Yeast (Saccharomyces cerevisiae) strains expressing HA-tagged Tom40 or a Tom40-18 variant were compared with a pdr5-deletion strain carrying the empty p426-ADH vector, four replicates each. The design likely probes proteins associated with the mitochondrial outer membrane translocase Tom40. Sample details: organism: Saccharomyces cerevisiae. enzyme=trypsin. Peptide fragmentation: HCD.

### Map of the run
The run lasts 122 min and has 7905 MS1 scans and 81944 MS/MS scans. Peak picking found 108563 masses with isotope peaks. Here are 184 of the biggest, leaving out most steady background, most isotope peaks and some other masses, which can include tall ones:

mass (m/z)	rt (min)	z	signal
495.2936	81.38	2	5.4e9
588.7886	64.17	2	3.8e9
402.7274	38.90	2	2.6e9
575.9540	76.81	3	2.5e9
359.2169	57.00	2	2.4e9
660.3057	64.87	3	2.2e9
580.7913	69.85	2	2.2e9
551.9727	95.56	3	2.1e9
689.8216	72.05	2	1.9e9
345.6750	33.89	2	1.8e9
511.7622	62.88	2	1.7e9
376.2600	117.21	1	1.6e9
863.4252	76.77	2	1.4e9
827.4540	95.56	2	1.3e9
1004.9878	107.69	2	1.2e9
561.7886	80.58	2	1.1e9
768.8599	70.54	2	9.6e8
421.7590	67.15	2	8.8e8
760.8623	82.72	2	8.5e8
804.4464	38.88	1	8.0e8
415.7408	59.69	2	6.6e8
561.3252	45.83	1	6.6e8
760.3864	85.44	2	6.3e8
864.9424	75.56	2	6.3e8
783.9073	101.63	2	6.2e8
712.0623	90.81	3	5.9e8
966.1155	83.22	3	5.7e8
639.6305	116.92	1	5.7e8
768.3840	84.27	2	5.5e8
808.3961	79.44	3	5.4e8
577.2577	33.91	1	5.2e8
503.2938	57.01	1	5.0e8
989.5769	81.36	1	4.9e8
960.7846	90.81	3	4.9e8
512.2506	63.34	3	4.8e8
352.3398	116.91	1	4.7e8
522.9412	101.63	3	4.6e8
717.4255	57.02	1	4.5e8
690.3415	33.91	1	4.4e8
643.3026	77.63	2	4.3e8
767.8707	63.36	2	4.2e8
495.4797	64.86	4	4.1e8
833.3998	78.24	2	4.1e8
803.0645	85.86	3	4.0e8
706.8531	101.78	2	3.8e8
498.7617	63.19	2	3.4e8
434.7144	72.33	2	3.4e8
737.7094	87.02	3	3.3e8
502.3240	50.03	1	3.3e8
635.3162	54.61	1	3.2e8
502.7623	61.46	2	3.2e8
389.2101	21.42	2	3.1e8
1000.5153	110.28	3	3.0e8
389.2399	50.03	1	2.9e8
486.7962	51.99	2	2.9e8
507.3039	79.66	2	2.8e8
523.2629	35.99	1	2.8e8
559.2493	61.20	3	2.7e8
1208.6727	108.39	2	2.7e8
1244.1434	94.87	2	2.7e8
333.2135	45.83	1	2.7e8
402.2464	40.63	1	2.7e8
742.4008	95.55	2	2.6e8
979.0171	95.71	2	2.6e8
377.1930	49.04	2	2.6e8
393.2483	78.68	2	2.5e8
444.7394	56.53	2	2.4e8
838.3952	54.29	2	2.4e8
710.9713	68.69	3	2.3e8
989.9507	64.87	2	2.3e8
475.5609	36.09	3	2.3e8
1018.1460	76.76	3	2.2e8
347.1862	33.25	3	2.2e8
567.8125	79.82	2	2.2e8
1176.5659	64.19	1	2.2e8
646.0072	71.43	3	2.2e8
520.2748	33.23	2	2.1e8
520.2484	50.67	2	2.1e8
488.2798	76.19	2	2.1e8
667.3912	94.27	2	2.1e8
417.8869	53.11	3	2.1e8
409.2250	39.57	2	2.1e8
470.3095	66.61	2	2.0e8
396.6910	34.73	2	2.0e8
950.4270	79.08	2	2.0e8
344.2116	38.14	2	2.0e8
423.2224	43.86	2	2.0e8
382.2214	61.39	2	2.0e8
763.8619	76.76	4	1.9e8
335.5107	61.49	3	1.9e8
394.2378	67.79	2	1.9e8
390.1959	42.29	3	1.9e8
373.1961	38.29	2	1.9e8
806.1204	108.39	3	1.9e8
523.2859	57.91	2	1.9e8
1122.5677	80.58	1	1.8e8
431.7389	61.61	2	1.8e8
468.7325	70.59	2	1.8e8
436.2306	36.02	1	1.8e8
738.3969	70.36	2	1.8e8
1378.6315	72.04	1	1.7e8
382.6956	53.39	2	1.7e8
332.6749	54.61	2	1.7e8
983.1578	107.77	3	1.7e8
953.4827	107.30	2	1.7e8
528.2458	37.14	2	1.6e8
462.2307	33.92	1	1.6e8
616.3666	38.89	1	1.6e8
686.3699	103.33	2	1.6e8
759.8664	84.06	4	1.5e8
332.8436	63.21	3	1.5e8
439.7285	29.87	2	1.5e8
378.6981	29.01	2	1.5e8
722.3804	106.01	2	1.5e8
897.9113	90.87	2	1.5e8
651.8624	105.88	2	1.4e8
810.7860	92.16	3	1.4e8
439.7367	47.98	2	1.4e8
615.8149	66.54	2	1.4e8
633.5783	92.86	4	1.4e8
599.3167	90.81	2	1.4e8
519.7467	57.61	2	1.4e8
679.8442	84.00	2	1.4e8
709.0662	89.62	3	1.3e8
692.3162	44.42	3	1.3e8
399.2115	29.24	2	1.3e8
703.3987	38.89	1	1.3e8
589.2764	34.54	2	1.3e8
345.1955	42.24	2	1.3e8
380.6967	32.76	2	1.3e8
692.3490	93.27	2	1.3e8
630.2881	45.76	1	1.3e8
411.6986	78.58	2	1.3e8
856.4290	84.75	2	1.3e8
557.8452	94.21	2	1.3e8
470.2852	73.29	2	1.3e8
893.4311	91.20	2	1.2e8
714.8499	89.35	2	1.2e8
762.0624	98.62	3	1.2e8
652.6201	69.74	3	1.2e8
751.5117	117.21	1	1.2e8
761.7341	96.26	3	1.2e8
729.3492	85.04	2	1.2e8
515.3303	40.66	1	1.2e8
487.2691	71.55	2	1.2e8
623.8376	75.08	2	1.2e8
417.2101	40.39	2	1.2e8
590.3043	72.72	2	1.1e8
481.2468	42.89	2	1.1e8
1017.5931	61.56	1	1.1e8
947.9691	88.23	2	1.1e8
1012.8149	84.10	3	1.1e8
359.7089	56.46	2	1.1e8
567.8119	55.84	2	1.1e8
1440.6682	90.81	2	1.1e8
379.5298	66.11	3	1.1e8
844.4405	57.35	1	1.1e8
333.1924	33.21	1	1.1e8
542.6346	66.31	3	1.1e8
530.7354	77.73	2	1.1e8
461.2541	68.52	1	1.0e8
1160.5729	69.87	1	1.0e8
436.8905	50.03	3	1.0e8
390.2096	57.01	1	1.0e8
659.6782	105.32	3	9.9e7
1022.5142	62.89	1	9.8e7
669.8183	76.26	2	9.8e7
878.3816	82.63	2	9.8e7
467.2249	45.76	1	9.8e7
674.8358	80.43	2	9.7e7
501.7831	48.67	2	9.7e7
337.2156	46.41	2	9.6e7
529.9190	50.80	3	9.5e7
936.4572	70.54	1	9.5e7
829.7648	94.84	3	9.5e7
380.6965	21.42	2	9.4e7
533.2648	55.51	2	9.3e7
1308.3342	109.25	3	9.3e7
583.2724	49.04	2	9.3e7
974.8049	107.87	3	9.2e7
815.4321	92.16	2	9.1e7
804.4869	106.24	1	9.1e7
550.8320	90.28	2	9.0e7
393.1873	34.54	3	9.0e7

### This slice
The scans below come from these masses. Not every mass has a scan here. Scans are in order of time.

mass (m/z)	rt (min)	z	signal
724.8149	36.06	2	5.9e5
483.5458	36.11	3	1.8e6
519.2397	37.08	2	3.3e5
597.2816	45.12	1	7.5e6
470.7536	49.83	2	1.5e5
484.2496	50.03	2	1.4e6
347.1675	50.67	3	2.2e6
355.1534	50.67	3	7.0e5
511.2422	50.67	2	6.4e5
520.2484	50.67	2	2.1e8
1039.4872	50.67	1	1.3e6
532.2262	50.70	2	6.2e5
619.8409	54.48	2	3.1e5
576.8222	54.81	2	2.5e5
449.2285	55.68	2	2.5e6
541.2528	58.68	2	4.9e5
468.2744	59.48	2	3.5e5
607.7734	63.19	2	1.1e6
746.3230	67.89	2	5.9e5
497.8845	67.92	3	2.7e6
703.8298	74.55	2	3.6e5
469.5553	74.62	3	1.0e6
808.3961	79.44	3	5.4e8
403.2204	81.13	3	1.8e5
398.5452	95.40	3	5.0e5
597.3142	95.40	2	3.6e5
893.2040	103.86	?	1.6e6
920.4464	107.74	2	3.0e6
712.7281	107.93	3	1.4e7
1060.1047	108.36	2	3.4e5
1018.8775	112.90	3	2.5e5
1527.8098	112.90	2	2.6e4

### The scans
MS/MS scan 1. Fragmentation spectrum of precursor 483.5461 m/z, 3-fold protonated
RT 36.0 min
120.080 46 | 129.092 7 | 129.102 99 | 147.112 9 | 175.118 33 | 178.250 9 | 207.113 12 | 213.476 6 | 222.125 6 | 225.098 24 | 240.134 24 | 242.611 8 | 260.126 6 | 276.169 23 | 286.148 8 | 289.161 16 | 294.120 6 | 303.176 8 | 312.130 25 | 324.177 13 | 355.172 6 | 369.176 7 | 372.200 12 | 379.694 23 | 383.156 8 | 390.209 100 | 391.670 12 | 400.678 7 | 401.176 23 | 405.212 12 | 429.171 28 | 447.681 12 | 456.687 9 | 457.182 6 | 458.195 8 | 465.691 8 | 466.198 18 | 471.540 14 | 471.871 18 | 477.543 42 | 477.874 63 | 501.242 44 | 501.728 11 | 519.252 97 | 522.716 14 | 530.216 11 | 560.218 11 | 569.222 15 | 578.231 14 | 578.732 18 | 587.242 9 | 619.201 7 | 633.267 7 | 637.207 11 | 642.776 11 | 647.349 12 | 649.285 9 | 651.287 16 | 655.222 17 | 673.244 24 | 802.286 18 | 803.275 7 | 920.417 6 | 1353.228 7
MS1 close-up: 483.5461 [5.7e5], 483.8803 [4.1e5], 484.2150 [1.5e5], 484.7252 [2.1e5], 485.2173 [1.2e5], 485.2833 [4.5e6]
Annotated peaks:
120.080  immonium F
175.118  y1
260.126  y4^2
276.169  b2
286.148  y2-17
303.176  y2
324.177  y5^2
372.200  y3-18
379.694  y6-18^2
390.209  y3
405.212  b3
456.687  b7-18^2
457.182  b7-17^2
458.195  y7^2
465.691  b7^2
477.543  parent-18^3
477.874  parent-17^3
501.242  y4-18
519.252  y4
522.716  y8^2
530.216  b8^2
578.231  y9-18^2
578.732  y9-18^2+i
587.242  y9^2
642.776  y10-17^2
647.349  y5
651.287  y10^2
655.222  b5-18
673.244  b5
802.286  b6
Putative peptide: FKEEDEKESQR plus an aluminium ion in place of three protons (+23.958 Da), site not determined
Assignment confidence: 90%

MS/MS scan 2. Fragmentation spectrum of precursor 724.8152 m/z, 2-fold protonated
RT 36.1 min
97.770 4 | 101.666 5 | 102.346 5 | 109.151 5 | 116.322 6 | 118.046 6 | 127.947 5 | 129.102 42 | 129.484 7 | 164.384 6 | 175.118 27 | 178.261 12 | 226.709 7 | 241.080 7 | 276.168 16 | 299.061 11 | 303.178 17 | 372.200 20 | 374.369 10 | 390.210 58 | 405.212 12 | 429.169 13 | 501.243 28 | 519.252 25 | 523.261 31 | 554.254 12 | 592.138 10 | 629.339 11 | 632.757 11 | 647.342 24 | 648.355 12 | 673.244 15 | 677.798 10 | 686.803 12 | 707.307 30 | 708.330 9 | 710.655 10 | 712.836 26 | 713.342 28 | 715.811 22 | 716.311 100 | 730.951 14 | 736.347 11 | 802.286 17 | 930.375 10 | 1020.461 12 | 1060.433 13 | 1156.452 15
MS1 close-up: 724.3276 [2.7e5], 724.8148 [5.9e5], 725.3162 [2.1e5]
Same neutral mass as scan 1, at another charge and at about the same time. A modification may sit on another residue here, which would move the fragments between the two sites. Shared peaks include scan 1's b2, b5, b6, y1, y2, y3, y4 and y5.
Annotated peaks:
175.118  y1
276.168  b2
303.178  y2
372.200  y3-18
390.210  y3
429.169  b3
501.243  y4-18
519.252  y4
629.339  y5-18
647.342  y5
673.244  b5
715.811  parent-18^2
716.311  parent-17^2
802.286  b6
930.375  b7
1020.461  y8
1156.452  y9-17
Putative peptide: FKEEDEKESQR plus an aluminium ion in place of three protons (+23.958 Da), site not determined
Assignment confidence: 90%

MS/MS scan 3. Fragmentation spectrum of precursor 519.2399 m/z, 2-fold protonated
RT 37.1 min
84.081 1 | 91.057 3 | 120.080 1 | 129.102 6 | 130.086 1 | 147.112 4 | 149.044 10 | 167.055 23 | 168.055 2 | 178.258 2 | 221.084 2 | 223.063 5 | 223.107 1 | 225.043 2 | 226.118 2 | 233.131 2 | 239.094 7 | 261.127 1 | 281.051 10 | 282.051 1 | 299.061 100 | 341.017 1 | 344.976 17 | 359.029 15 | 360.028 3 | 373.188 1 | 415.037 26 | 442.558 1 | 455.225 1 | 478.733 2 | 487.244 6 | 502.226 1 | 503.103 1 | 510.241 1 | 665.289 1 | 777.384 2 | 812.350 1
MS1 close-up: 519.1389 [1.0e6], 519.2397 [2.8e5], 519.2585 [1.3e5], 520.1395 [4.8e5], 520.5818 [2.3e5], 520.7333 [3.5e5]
Annotated peaks:
84.081  immonium K-17
120.080  immonium F
129.102  y1-18
130.086  y1-17
147.112  y1
226.118  b2
373.188  b3
502.226  b4
510.241  parent-18^2
665.289  y6
812.350  y7
Putative peptide: D[Dehydrated]KFENM[Oxidation]GAK
Assignment confidence: 40%

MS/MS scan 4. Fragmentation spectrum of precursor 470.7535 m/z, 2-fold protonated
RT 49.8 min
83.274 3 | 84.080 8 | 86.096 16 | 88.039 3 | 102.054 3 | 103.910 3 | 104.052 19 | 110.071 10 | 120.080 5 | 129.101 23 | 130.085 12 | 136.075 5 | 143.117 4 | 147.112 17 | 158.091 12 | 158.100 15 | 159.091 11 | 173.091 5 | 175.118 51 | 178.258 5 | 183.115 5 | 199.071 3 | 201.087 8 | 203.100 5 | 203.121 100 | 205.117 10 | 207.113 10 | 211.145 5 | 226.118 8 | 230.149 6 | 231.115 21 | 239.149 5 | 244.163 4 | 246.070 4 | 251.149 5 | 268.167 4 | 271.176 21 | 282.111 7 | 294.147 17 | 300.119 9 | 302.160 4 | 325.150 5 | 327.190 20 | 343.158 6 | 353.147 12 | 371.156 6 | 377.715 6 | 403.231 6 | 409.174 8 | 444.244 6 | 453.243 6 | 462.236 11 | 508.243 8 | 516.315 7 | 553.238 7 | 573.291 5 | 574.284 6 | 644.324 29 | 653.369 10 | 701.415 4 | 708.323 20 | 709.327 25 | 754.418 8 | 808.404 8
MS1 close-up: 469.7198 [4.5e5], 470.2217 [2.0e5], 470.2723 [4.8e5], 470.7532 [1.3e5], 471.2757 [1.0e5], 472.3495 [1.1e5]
Annotated peaks:
84.080  immonium K-17
86.096  immonium L/I
110.071  immonium H
129.101  y1-18
130.085  y1-17
147.112  y1
159.091  immonium W
327.190  y6^2
377.715  y7^2
403.231  y4
462.236  parent-17^2
516.315  y5
653.369  y6
754.418  y7
Putative peptide: WTHLANAK
Assignment confidence: 98%

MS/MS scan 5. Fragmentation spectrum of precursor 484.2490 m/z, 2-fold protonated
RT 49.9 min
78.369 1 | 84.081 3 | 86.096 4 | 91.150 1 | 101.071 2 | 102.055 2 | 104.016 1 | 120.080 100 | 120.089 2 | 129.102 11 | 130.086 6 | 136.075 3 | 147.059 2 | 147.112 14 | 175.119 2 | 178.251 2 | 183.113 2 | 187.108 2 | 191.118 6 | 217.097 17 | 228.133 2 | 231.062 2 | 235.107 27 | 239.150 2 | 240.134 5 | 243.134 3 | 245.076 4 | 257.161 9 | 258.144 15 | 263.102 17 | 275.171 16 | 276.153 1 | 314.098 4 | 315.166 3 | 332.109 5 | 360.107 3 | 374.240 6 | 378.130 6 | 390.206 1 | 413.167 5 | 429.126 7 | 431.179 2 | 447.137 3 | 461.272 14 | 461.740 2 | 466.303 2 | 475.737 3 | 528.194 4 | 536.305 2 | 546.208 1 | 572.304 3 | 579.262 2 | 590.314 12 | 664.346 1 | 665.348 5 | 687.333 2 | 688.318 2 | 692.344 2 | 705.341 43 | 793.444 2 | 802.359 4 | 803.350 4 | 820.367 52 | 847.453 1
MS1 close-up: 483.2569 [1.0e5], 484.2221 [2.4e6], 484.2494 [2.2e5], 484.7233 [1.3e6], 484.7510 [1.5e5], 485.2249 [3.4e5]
Annotated peaks:
84.081  immonium K-17
86.096  immonium L/I
102.055  immonium E
120.080  immonium F
129.102  y1-18
130.086  y1-17
147.059  a1
147.112  y1
258.144  y2-18
276.153  y2
475.737  parent-17^2
536.305  y4
579.262  b4
664.346  a5
665.348  y5
692.344  b5
793.444  y6
Putative peptide: C[+71.0371]KEFIEK
Assignment confidence: 90%
Likely co-fragmented peptide: FDDESVQK, charge 2, m/z 484.22; its peaks: b2 263.102, y2 275.171, y3 374.240, b3 378.130, y4 461.272, y5 590.314, y6 705.341, y7 820.367

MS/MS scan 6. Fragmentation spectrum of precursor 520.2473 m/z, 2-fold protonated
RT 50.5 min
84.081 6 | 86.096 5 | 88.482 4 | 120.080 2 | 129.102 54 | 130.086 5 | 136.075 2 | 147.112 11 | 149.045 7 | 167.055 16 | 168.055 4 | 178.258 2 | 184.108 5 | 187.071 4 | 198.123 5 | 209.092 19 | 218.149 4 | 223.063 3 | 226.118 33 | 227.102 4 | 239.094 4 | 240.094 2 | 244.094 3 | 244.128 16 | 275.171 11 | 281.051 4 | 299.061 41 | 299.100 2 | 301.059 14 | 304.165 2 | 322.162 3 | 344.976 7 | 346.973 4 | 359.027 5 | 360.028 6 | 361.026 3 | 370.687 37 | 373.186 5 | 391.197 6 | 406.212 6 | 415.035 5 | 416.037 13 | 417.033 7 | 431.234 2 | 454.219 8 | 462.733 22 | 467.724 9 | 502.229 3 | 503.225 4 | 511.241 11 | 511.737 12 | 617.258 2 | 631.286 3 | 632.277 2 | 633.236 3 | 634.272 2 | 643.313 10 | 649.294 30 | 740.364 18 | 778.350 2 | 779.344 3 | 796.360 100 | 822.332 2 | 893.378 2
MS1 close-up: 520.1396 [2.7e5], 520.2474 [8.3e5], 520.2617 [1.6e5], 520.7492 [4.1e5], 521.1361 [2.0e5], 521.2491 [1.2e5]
Annotated peaks:
84.081  immonium K-17
120.080  immonium F
129.102  y1-18
130.086  y1-17
147.112  y1
218.149  y2
226.118  b2-18
227.102  b2-17
244.094  int(EN)
244.128  b2
275.171  y3
373.186  b3-18
391.197  b3
406.212  y4
454.219  y8-17^2
462.733  y8^2
502.229  b4-18
503.225  y5-17
511.241  parent-18^2
511.737  parent-17^2
617.258  b5-17
631.286  y6-18
649.294  y6
778.350  y7-18
779.344  y7-17
796.360  y7
893.378  b8
Putative peptide: DKFENMGAK
Assignment confidence: 99%

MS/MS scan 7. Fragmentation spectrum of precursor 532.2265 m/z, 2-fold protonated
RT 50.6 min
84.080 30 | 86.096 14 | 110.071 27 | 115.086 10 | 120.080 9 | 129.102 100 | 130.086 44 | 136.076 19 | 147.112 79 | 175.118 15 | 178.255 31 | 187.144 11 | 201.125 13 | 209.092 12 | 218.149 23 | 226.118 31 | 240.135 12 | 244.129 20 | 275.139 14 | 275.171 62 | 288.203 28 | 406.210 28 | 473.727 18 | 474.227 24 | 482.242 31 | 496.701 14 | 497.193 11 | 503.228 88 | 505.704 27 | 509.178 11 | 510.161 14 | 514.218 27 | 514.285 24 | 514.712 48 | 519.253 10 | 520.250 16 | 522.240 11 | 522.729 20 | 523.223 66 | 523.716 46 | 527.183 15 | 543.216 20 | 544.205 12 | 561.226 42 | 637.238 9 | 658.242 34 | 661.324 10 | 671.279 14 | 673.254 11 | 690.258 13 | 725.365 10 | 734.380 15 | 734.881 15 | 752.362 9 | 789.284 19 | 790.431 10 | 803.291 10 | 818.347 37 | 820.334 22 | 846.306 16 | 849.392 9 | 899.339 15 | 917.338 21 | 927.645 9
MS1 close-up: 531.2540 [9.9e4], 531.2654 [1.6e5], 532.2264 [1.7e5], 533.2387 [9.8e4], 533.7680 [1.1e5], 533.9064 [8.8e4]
Against scan 6, this peptide measures about 23.96 Da heavier. The peaks in common include that scan's b2, y1, y2, y3 and y4. Shifted by that mass: scan 6's b8 to 917.338, y6 to 673.254, y7 to 820.334.
Annotated peaks:
84.080  immonium K-17
120.080  immonium F
129.102  y1-18
130.086  y1-17
147.112  y1
201.125  y2-17
218.149  y2
226.118  b2-18
244.129  b2
275.171  y3
406.210  y4
503.228  y5-17
520.250  y5
523.223  parent-18^2
523.716  parent-17^2
543.216  int(KFE[Cation:Al]N)
544.205  b4
658.242  b5
673.254  y6
789.284  b6
803.291  y7-17
820.334  y7
846.306  b7
899.339  b8-18
917.338  b8
Putative peptide: DKFENMGAK with an aluminium ion in place of three protons (+23.958 Da); the site is not settled
Assignment confidence: 90%

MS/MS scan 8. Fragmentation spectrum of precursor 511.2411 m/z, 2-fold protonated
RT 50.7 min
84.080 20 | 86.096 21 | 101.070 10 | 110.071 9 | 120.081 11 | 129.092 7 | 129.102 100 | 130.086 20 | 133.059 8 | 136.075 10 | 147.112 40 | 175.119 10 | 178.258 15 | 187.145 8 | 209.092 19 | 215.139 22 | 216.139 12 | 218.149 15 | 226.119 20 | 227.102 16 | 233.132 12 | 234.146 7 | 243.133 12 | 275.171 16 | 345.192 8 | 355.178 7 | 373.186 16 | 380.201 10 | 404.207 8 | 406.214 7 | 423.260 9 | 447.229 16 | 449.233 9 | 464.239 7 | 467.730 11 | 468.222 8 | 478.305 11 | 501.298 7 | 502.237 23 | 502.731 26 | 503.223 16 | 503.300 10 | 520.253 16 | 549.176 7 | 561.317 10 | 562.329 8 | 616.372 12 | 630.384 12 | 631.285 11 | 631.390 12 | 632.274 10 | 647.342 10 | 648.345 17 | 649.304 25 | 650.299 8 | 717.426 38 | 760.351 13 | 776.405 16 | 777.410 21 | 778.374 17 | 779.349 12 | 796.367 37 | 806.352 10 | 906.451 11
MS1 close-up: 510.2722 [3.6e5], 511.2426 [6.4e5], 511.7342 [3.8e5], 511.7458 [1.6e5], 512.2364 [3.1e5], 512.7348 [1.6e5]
Compared with scan 6, the neutral mass is about 18.01 Da lighter. The peaks in common include that scan's y1, y2, y3, y4, y6 and y7. Shifted by that mass: that scan's b2 to 226.119, b3 to 373.186.
Annotated peaks:
84.080  immonium K-17
120.081  immonium F
129.102  y1-18
130.086  y1-17
147.112  y1
209.092  b2-17
218.149  y2
226.119  b2
275.171  y3
345.192  a3
355.178  b3-18
373.186  b3
406.214  y4
502.237  b4
502.731  parent-17^2
503.223  y5-17
520.253  y5
631.285  y6-18
632.274  y6-17
649.304  y6
779.349  y7-17
796.367  y7
906.451  y8-18
Putative peptide: D[Dehydrated]KFENMGAK
Assignment confidence: 90%

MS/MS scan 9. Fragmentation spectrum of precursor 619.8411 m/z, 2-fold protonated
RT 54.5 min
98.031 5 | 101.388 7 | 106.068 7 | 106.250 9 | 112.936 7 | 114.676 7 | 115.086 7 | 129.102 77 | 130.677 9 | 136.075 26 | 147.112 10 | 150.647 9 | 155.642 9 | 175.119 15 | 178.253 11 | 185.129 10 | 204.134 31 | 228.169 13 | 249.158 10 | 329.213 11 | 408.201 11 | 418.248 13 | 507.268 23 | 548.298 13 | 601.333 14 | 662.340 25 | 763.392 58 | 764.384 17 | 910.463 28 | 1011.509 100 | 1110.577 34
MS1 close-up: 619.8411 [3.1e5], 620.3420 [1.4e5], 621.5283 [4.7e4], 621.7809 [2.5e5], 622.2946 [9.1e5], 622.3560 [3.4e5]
Annotated peaks:
129.102  y1-18
147.112  y1
204.134  y2
228.169  b2
329.213  b3
662.340  y7
763.392  y8
910.463  y9
1011.509  y10
1110.577  y11
Putative peptide: KVTFTGSTNVGK
Assignment confidence: 99%

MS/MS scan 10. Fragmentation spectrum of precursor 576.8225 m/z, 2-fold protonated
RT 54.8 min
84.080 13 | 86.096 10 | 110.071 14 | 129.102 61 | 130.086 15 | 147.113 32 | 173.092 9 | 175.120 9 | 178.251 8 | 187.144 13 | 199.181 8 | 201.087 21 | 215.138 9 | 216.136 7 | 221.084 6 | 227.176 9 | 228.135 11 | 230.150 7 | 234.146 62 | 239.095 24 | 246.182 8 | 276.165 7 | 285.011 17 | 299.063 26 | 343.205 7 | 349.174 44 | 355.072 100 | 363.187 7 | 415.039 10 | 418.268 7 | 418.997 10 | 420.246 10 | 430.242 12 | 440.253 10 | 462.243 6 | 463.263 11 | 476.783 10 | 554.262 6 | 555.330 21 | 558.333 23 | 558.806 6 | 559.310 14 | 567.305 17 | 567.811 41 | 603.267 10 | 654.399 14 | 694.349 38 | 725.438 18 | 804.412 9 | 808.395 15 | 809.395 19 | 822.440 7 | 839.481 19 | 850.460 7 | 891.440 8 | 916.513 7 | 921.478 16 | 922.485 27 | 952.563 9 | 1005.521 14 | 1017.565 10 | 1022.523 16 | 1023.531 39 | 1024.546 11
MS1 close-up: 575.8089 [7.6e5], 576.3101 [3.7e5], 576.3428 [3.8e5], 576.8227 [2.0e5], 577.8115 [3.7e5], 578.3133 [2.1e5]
Annotated peaks:
84.080  immonium K-17
86.096  immonium L/I
110.071  immonium H
129.102  y1-18
130.086  y1-17
147.113  y1
173.092  a2
201.087  b2
246.182  y2
418.268  y4
420.246  y8^2
476.783  y9^2
555.330  y5
567.811  parent-18^2
654.399  y6
725.438  y7
822.440  y8-17
839.481  y8
952.563  y9
Putative peptide: EALNAVHATVK
Assignment confidence: 99%

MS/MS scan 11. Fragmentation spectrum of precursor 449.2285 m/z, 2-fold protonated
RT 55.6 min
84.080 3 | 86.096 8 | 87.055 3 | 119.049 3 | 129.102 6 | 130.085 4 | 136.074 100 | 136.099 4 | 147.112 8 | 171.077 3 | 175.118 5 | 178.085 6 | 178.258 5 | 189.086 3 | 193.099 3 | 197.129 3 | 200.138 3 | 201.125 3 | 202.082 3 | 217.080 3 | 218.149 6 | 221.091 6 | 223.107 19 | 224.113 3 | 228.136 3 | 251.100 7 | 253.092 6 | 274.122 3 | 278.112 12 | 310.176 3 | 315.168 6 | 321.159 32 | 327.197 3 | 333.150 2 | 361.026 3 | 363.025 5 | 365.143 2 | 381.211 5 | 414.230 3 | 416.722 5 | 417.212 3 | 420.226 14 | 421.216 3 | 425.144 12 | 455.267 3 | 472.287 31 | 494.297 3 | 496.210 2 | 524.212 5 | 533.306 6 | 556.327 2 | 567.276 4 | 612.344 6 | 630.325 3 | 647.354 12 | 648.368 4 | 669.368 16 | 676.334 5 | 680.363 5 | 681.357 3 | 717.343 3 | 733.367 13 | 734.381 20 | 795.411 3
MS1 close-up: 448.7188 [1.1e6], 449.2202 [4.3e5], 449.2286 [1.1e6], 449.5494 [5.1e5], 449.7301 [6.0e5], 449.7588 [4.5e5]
Annotated peaks:
84.080  immonium K-17
86.096  immonium L/I
87.055  immonium N
129.102  y1-18
130.085  y1-17
136.074  immonium Y
147.112  y1
202.082  int(SN)
223.107  a2
251.100  b2
274.122  int(VC[+71.0371])
321.159  y2
365.143  b3
414.230  int(SNLV)
420.226  y3
533.306  y4
630.325  y5-17
647.354  y5
717.343  y6-17
734.381  y6
Putative peptide: YSNLVC[+71.0371]K
Assignment confidence: 90%

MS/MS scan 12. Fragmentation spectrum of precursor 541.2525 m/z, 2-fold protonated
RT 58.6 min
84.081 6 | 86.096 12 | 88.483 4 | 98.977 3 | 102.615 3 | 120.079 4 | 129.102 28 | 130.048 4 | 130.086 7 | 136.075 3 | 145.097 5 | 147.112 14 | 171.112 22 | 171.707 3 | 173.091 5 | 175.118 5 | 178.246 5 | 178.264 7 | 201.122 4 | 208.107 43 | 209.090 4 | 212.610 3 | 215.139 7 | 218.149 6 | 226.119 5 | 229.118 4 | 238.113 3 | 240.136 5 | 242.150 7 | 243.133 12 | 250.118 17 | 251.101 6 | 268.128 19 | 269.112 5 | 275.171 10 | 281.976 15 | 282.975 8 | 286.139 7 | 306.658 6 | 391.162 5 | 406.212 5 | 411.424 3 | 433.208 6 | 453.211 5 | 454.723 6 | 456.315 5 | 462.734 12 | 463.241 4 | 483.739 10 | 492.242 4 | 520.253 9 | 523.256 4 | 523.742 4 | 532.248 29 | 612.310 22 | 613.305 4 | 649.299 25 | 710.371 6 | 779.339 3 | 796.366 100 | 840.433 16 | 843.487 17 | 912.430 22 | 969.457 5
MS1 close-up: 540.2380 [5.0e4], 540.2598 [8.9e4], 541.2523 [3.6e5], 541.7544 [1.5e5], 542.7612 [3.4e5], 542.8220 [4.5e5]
Compared with scan 6, the neutral mass is about 42.01 Da heavier. The peaks in common include that scan's y1, y2, y3, y4, y6, y7 and y8^2. Shifted by that mass: that scan's b2 to 286.139, b3 to 433.208.
Annotated peaks:
84.081  immonium K-17
120.079  immonium F
129.102  y1-18
130.048  a1
130.086  y1-17
147.112  y1
201.122  y2-17
218.149  y2
268.128  b2-18
269.112  b2-17
275.171  y3
286.139  b2
391.162  int(FEN)
406.212  y4
433.208  b3
462.734  y8^2
520.253  y5
532.248  parent-18^2
649.299  y6
779.339  y7-17
796.366  y7
Putative peptide: [Acetyl]-DKFENMGAK
Assignment confidence: 85%

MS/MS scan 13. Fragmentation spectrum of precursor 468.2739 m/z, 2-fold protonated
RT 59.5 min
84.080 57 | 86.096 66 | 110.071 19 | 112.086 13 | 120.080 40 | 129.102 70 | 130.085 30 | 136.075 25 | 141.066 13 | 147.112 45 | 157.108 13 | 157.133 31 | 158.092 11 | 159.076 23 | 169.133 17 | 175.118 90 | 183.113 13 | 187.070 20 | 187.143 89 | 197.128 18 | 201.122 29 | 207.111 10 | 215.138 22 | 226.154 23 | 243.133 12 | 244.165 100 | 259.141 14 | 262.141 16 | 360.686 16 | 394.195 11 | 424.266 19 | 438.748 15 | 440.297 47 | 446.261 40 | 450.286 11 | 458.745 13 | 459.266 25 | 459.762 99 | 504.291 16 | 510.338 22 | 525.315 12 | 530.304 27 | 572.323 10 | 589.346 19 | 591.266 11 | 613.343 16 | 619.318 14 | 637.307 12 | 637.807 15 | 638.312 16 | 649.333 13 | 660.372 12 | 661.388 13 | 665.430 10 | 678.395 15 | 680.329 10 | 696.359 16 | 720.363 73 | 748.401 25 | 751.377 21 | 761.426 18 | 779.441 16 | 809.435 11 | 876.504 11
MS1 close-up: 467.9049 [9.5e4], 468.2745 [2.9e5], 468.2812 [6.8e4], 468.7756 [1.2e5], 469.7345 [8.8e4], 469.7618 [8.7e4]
Annotated peaks:
86.096  immonium L/I
112.086  immonium R-17
120.080  immonium F
157.108  y1-18
158.092  y1-17
175.118  y1
259.141  y2-17
459.266  parent-18^2
459.762  parent-17^2
572.323  b5-17
589.346  b5
660.372  b6
678.395  y6
761.426  b7
779.441  y7
Putative peptide: RTFALATR
Assignment confidence: 85%

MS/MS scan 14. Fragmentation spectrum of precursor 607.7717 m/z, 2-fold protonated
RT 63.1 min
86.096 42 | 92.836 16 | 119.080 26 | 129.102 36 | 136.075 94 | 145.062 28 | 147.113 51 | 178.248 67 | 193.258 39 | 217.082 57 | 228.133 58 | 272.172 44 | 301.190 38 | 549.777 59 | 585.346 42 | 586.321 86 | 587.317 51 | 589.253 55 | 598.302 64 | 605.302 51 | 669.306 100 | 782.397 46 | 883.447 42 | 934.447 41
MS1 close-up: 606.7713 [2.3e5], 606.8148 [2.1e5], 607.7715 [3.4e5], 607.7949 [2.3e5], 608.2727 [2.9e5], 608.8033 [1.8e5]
Annotated peaks:
86.096  immonium L/I
136.075  immonium Y
217.082  b2
272.172  y2
669.306  y5
782.397  y6
883.447  y7
Putative peptide: TDDTLSM[Oxidation]YPR
Assignment confidence: 99%

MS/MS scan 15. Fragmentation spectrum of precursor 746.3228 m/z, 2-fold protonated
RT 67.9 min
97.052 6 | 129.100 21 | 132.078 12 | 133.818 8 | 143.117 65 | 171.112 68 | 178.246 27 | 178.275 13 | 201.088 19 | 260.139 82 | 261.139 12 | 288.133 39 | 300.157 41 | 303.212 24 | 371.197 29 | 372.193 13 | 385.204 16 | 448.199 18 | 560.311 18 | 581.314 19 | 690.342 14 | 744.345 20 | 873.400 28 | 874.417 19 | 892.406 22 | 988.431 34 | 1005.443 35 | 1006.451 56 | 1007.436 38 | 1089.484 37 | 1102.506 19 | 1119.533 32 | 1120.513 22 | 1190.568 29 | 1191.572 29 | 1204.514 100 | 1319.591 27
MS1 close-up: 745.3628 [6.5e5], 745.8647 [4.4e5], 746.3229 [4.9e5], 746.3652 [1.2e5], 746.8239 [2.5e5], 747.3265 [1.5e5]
Annotated peaks:
129.100  y1-18
260.139  a2
288.133  b2
303.212  y2
581.314  y4
873.400  y6
988.431  y7
1089.484  y8
1204.514  y9
Putative peptide: TWDTDEYYDRK
Assignment confidence: 99%

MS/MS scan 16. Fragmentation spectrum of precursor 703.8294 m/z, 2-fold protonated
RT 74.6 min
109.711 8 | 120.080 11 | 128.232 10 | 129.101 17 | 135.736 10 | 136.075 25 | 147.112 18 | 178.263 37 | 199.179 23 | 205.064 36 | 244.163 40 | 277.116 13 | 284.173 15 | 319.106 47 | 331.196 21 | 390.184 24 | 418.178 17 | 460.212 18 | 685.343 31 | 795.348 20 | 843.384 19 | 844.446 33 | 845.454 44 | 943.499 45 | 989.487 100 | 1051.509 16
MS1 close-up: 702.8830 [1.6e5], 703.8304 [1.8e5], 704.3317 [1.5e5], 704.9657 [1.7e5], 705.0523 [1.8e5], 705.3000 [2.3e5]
Annotated peaks:
120.080  immonium F
129.101  y1-18
147.112  y1
205.064  b2
284.173  y2
319.106  b3
418.178  b4
989.487  y8
Putative peptide: M[Oxidation]GNVPFANEFHK
Assignment confidence: 90%

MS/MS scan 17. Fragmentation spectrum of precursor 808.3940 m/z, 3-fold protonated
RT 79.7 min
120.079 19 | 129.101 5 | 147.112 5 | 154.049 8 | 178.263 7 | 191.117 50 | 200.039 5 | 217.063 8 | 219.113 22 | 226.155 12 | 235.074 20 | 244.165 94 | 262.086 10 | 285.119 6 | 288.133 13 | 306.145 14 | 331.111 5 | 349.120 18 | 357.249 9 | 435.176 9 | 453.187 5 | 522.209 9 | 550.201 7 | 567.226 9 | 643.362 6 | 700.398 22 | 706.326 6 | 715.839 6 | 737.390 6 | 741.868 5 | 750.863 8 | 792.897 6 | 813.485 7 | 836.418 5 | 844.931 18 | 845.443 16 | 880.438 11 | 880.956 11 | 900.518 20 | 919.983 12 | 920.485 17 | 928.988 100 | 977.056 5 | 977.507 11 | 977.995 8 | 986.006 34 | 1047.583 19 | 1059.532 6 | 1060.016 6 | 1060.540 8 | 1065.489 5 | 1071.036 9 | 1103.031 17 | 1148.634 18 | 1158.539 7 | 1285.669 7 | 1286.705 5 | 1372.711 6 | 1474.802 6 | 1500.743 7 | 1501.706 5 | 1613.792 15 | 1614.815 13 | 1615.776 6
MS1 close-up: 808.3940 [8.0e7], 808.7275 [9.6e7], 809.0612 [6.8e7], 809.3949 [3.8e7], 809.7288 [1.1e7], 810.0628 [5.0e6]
Annotated peaks:
120.079  immonium F
129.101  y1-18
147.112  y1
191.117  a2
217.063  int(SM[Oxidation]-18)
219.113  b2
226.155  y2-18
235.074  int(SM[Oxidation])
244.165  y2
262.086  int(M[Oxidation]N)
288.133  b3-18
306.145  b3
349.120  int(SM[Oxidation]N)
357.249  y3
435.176  b4-18
453.187  b4
550.201  b5-17
567.226  b5
700.398  y7
737.390  y14^2
792.897  y15-17^2
813.485  y8
836.418  y16-17^2
844.931  y16^2
880.438  y17^2
900.518  y9
919.983  y18-18^2
920.485  y18-18^2+i
928.988  y18^2
986.006  y19^2
1047.583  y10
1059.532  y20^2
1071.036  y21-64^2
1103.031  y21^2
1148.634  y11
1285.669  y12
1372.711  y13
Putative peptide: AFSM[Oxidation]NPASQTSHTFSIGSQALPK
Assignment confidence: 75%

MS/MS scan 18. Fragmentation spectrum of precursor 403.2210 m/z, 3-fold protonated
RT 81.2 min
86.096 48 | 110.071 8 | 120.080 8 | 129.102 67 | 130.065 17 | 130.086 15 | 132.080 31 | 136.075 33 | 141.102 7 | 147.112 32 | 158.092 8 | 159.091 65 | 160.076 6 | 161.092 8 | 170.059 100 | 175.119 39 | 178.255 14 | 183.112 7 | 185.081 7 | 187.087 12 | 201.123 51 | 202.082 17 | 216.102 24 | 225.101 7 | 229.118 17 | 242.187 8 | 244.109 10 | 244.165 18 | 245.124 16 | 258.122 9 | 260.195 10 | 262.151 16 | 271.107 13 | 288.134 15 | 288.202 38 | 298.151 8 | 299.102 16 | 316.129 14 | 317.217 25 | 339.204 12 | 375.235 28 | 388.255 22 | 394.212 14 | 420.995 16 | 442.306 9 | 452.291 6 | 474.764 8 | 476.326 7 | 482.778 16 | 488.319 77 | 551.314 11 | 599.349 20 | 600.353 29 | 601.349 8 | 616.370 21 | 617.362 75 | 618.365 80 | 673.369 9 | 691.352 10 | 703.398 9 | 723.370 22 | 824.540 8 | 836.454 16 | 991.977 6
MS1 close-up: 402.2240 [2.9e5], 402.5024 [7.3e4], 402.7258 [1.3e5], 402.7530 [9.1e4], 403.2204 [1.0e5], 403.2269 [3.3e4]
Annotated peaks:
86.096  immonium L/I
129.102  y1-18
130.086  y1-17
136.075  immonium Y
147.112  y1
159.091  immonium W
242.187  y2-18
244.109  b2
260.195  y2
317.217  y3
388.255  y4
482.778  y9^2
551.314  y5
723.370  y7
836.454  y8
Putative peptide: GWKIGDYAGIK
Assignment confidence: 98%

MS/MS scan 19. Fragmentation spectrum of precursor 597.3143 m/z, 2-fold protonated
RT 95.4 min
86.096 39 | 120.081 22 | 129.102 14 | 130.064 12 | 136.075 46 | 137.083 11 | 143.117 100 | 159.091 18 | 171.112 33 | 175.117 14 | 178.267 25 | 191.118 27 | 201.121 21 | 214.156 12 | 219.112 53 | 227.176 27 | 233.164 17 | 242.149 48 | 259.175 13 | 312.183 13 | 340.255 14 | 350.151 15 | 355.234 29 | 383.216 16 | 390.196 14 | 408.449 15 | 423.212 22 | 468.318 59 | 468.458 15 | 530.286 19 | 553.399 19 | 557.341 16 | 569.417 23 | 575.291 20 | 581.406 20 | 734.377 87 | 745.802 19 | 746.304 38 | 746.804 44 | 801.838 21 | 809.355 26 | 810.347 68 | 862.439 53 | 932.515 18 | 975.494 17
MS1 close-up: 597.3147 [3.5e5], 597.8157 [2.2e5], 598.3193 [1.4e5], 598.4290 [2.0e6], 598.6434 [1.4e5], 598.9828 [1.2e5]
Annotated peaks:
86.096  immonium L/I
120.081  immonium F
175.117  y1
191.118  a2
219.112  b2
312.183  y2
383.216  y3
423.212  y7-17^2
530.286  y4
734.377  y6
862.439  y7
Putative peptide: FALQGFFAHR
Assignment confidence: 99%

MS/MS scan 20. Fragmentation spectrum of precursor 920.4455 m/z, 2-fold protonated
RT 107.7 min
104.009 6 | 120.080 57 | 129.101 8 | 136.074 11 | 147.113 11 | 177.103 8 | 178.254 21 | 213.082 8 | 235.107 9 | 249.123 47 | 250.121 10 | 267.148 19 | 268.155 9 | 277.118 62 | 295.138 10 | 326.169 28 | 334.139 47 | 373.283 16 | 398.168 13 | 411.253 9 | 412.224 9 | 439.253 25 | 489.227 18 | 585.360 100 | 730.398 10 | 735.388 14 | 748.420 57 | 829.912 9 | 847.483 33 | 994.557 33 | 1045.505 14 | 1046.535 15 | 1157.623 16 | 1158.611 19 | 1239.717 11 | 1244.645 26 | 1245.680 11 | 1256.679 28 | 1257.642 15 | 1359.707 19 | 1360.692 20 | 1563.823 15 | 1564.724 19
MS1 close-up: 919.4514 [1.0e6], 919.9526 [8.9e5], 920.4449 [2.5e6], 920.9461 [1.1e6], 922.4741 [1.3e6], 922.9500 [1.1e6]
Annotated peaks:
120.080  immonium F
129.101  y1-18
136.074  immonium Y
147.113  y1
249.123  a2
277.118  b2
326.169  int(PDL)
334.139  b3
373.283  y3
398.168  int(SYF)
439.253  int(PDLI)
585.360  y5
748.420  y6
847.483  y7
994.557  y8
1157.623  y9
1244.645  y10
Putative peptide: FEGFDSYFVYPDLIK
Assignment confidence: 99%

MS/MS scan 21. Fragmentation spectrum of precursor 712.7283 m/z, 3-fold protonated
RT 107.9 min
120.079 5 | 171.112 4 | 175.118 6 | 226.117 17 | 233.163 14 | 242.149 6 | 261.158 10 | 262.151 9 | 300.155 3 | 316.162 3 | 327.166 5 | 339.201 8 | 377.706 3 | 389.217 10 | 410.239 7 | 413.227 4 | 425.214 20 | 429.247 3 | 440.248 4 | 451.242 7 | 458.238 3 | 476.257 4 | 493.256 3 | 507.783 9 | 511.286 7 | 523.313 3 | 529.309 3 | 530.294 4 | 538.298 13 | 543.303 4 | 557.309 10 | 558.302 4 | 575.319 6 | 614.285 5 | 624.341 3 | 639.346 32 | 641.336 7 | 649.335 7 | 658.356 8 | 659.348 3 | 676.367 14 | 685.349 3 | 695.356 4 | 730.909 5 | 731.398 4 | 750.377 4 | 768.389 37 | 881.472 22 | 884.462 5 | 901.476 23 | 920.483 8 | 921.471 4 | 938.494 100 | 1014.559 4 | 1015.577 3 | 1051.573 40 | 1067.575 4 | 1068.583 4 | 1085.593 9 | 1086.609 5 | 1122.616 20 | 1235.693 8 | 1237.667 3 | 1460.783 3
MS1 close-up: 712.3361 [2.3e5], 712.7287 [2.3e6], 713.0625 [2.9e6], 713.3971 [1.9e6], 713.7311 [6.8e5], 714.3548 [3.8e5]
Annotated peaks: nothing assigned
Putative peptide: no confident match

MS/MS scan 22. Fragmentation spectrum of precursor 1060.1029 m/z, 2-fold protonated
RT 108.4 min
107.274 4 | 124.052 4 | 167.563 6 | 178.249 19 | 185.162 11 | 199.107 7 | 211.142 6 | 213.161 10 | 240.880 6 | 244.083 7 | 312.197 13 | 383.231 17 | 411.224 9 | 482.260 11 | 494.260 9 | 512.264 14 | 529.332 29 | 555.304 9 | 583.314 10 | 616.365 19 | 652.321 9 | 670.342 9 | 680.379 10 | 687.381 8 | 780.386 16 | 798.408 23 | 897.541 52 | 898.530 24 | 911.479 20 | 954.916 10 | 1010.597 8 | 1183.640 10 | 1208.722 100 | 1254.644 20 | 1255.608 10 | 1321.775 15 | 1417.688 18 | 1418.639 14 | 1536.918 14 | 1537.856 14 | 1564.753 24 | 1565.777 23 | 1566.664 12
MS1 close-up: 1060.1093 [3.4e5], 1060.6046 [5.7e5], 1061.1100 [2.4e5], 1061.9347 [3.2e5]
Annotated peaks:
199.107  b2
312.197  b3
383.231  b4
411.224  int(PLAE)
482.260  int(PLAEA)
494.260  b5-18
512.264  b5
529.332  y5
583.314  b6
616.365  y6
652.321  b7-18
670.342  b7
780.386  b8-18
798.408  b8
897.541  y9
911.479  b9
1208.722  y12
1536.918  y15
Putative peptide: TPLAEASQIPTIPALSPLTAK
Assignment confidence: 99%

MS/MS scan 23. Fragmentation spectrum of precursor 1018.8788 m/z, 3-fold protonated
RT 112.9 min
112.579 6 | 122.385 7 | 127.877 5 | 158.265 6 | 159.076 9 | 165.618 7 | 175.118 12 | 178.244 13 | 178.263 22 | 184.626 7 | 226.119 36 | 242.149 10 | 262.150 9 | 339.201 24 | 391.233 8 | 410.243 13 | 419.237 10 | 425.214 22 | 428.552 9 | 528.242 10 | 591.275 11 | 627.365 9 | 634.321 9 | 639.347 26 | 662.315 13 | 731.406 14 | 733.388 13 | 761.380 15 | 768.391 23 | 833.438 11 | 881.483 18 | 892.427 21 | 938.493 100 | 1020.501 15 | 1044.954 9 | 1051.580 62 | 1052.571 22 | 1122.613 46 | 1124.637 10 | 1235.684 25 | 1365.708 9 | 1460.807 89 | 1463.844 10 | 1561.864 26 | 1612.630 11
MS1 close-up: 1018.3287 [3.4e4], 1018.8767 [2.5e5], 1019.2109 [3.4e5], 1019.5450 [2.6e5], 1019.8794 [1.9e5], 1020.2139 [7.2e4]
Annotated peaks:
159.076  a2
175.118  y1
226.119  int(PQ)
242.149  int(LQ)
262.150  y2
339.201  int(PQL)
410.243  int(PQLA)
425.214  y3
591.275  b6
634.321  a7
639.347  y5
662.315  b7
733.388  a8
761.380  b8
768.391  y6
881.483  y7
938.493  y8
1051.580  y9
1122.613  y10
1235.684  y11
1460.807  y13
1561.864  y14
Putative peptide: GEFTGVAVASFLQSVTPQLALGLETLYSR
Assignment confidence: 99%

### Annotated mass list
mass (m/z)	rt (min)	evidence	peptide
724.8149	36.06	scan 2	FKEEDEKESQR with an aluminium ion in place of three protons (+23.958 Da); the site is not settled
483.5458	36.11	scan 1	FKEEDEKESQR, carrying an aluminium ion in place of three protons (+23.958 Da) at an undetermined site
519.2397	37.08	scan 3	D[Dehydrated]KFENM[Oxidation]GAK (only a guess)
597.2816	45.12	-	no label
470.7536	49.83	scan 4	WTHLANAK
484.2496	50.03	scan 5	C[+71.0371]KEFIEK
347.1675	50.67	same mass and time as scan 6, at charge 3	DKFENMGAK
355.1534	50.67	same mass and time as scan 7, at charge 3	DKFENMGAK with an aluminium ion in place of three protons (+23.958 Da) (unlocalised)
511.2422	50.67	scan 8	D[Dehydrated]KFENMGAK
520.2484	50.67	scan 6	DKFENMGAK
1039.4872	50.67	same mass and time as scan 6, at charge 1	DKFENMGAK
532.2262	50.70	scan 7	DKFENMGAK, carrying an aluminium ion in place of three protons (+23.958 Da) at an undetermined site
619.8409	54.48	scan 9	KVTFTGSTNVGK
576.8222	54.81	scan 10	EALNAVHATVK
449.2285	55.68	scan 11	YSNLVC[+71.0371]K
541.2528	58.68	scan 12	[Acetyl]-DKFENMGAK
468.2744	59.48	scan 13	RTFALATR
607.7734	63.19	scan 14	TDDTLSM[Oxidation]YPR
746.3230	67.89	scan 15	TWDTDEYYDRK
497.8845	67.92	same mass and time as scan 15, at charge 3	TWDTDEYYDRK
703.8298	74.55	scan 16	M[Oxidation]GNVPFANEFHK
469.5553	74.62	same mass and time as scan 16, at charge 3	M[Oxidation]GNVPFANEFHK
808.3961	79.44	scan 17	AFSM[Oxidation]NPASQTSHTFSIGSQALPK (uncertain)
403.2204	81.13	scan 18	GWKIGDYAGIK
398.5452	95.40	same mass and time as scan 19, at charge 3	FALQGFFAHR
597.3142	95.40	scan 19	FALQGFFAHR
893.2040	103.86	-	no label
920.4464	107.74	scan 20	FEGFDSYFVYPDLIK
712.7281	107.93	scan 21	no label
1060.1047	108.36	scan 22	TPLAEASQIPTIPALSPLTAK
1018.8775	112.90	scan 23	GEFTGVAVASFLQSVTPQLALGLETLYSR
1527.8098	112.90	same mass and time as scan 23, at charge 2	GEFTGVAVASFLQSVTPQLALGLETLYSR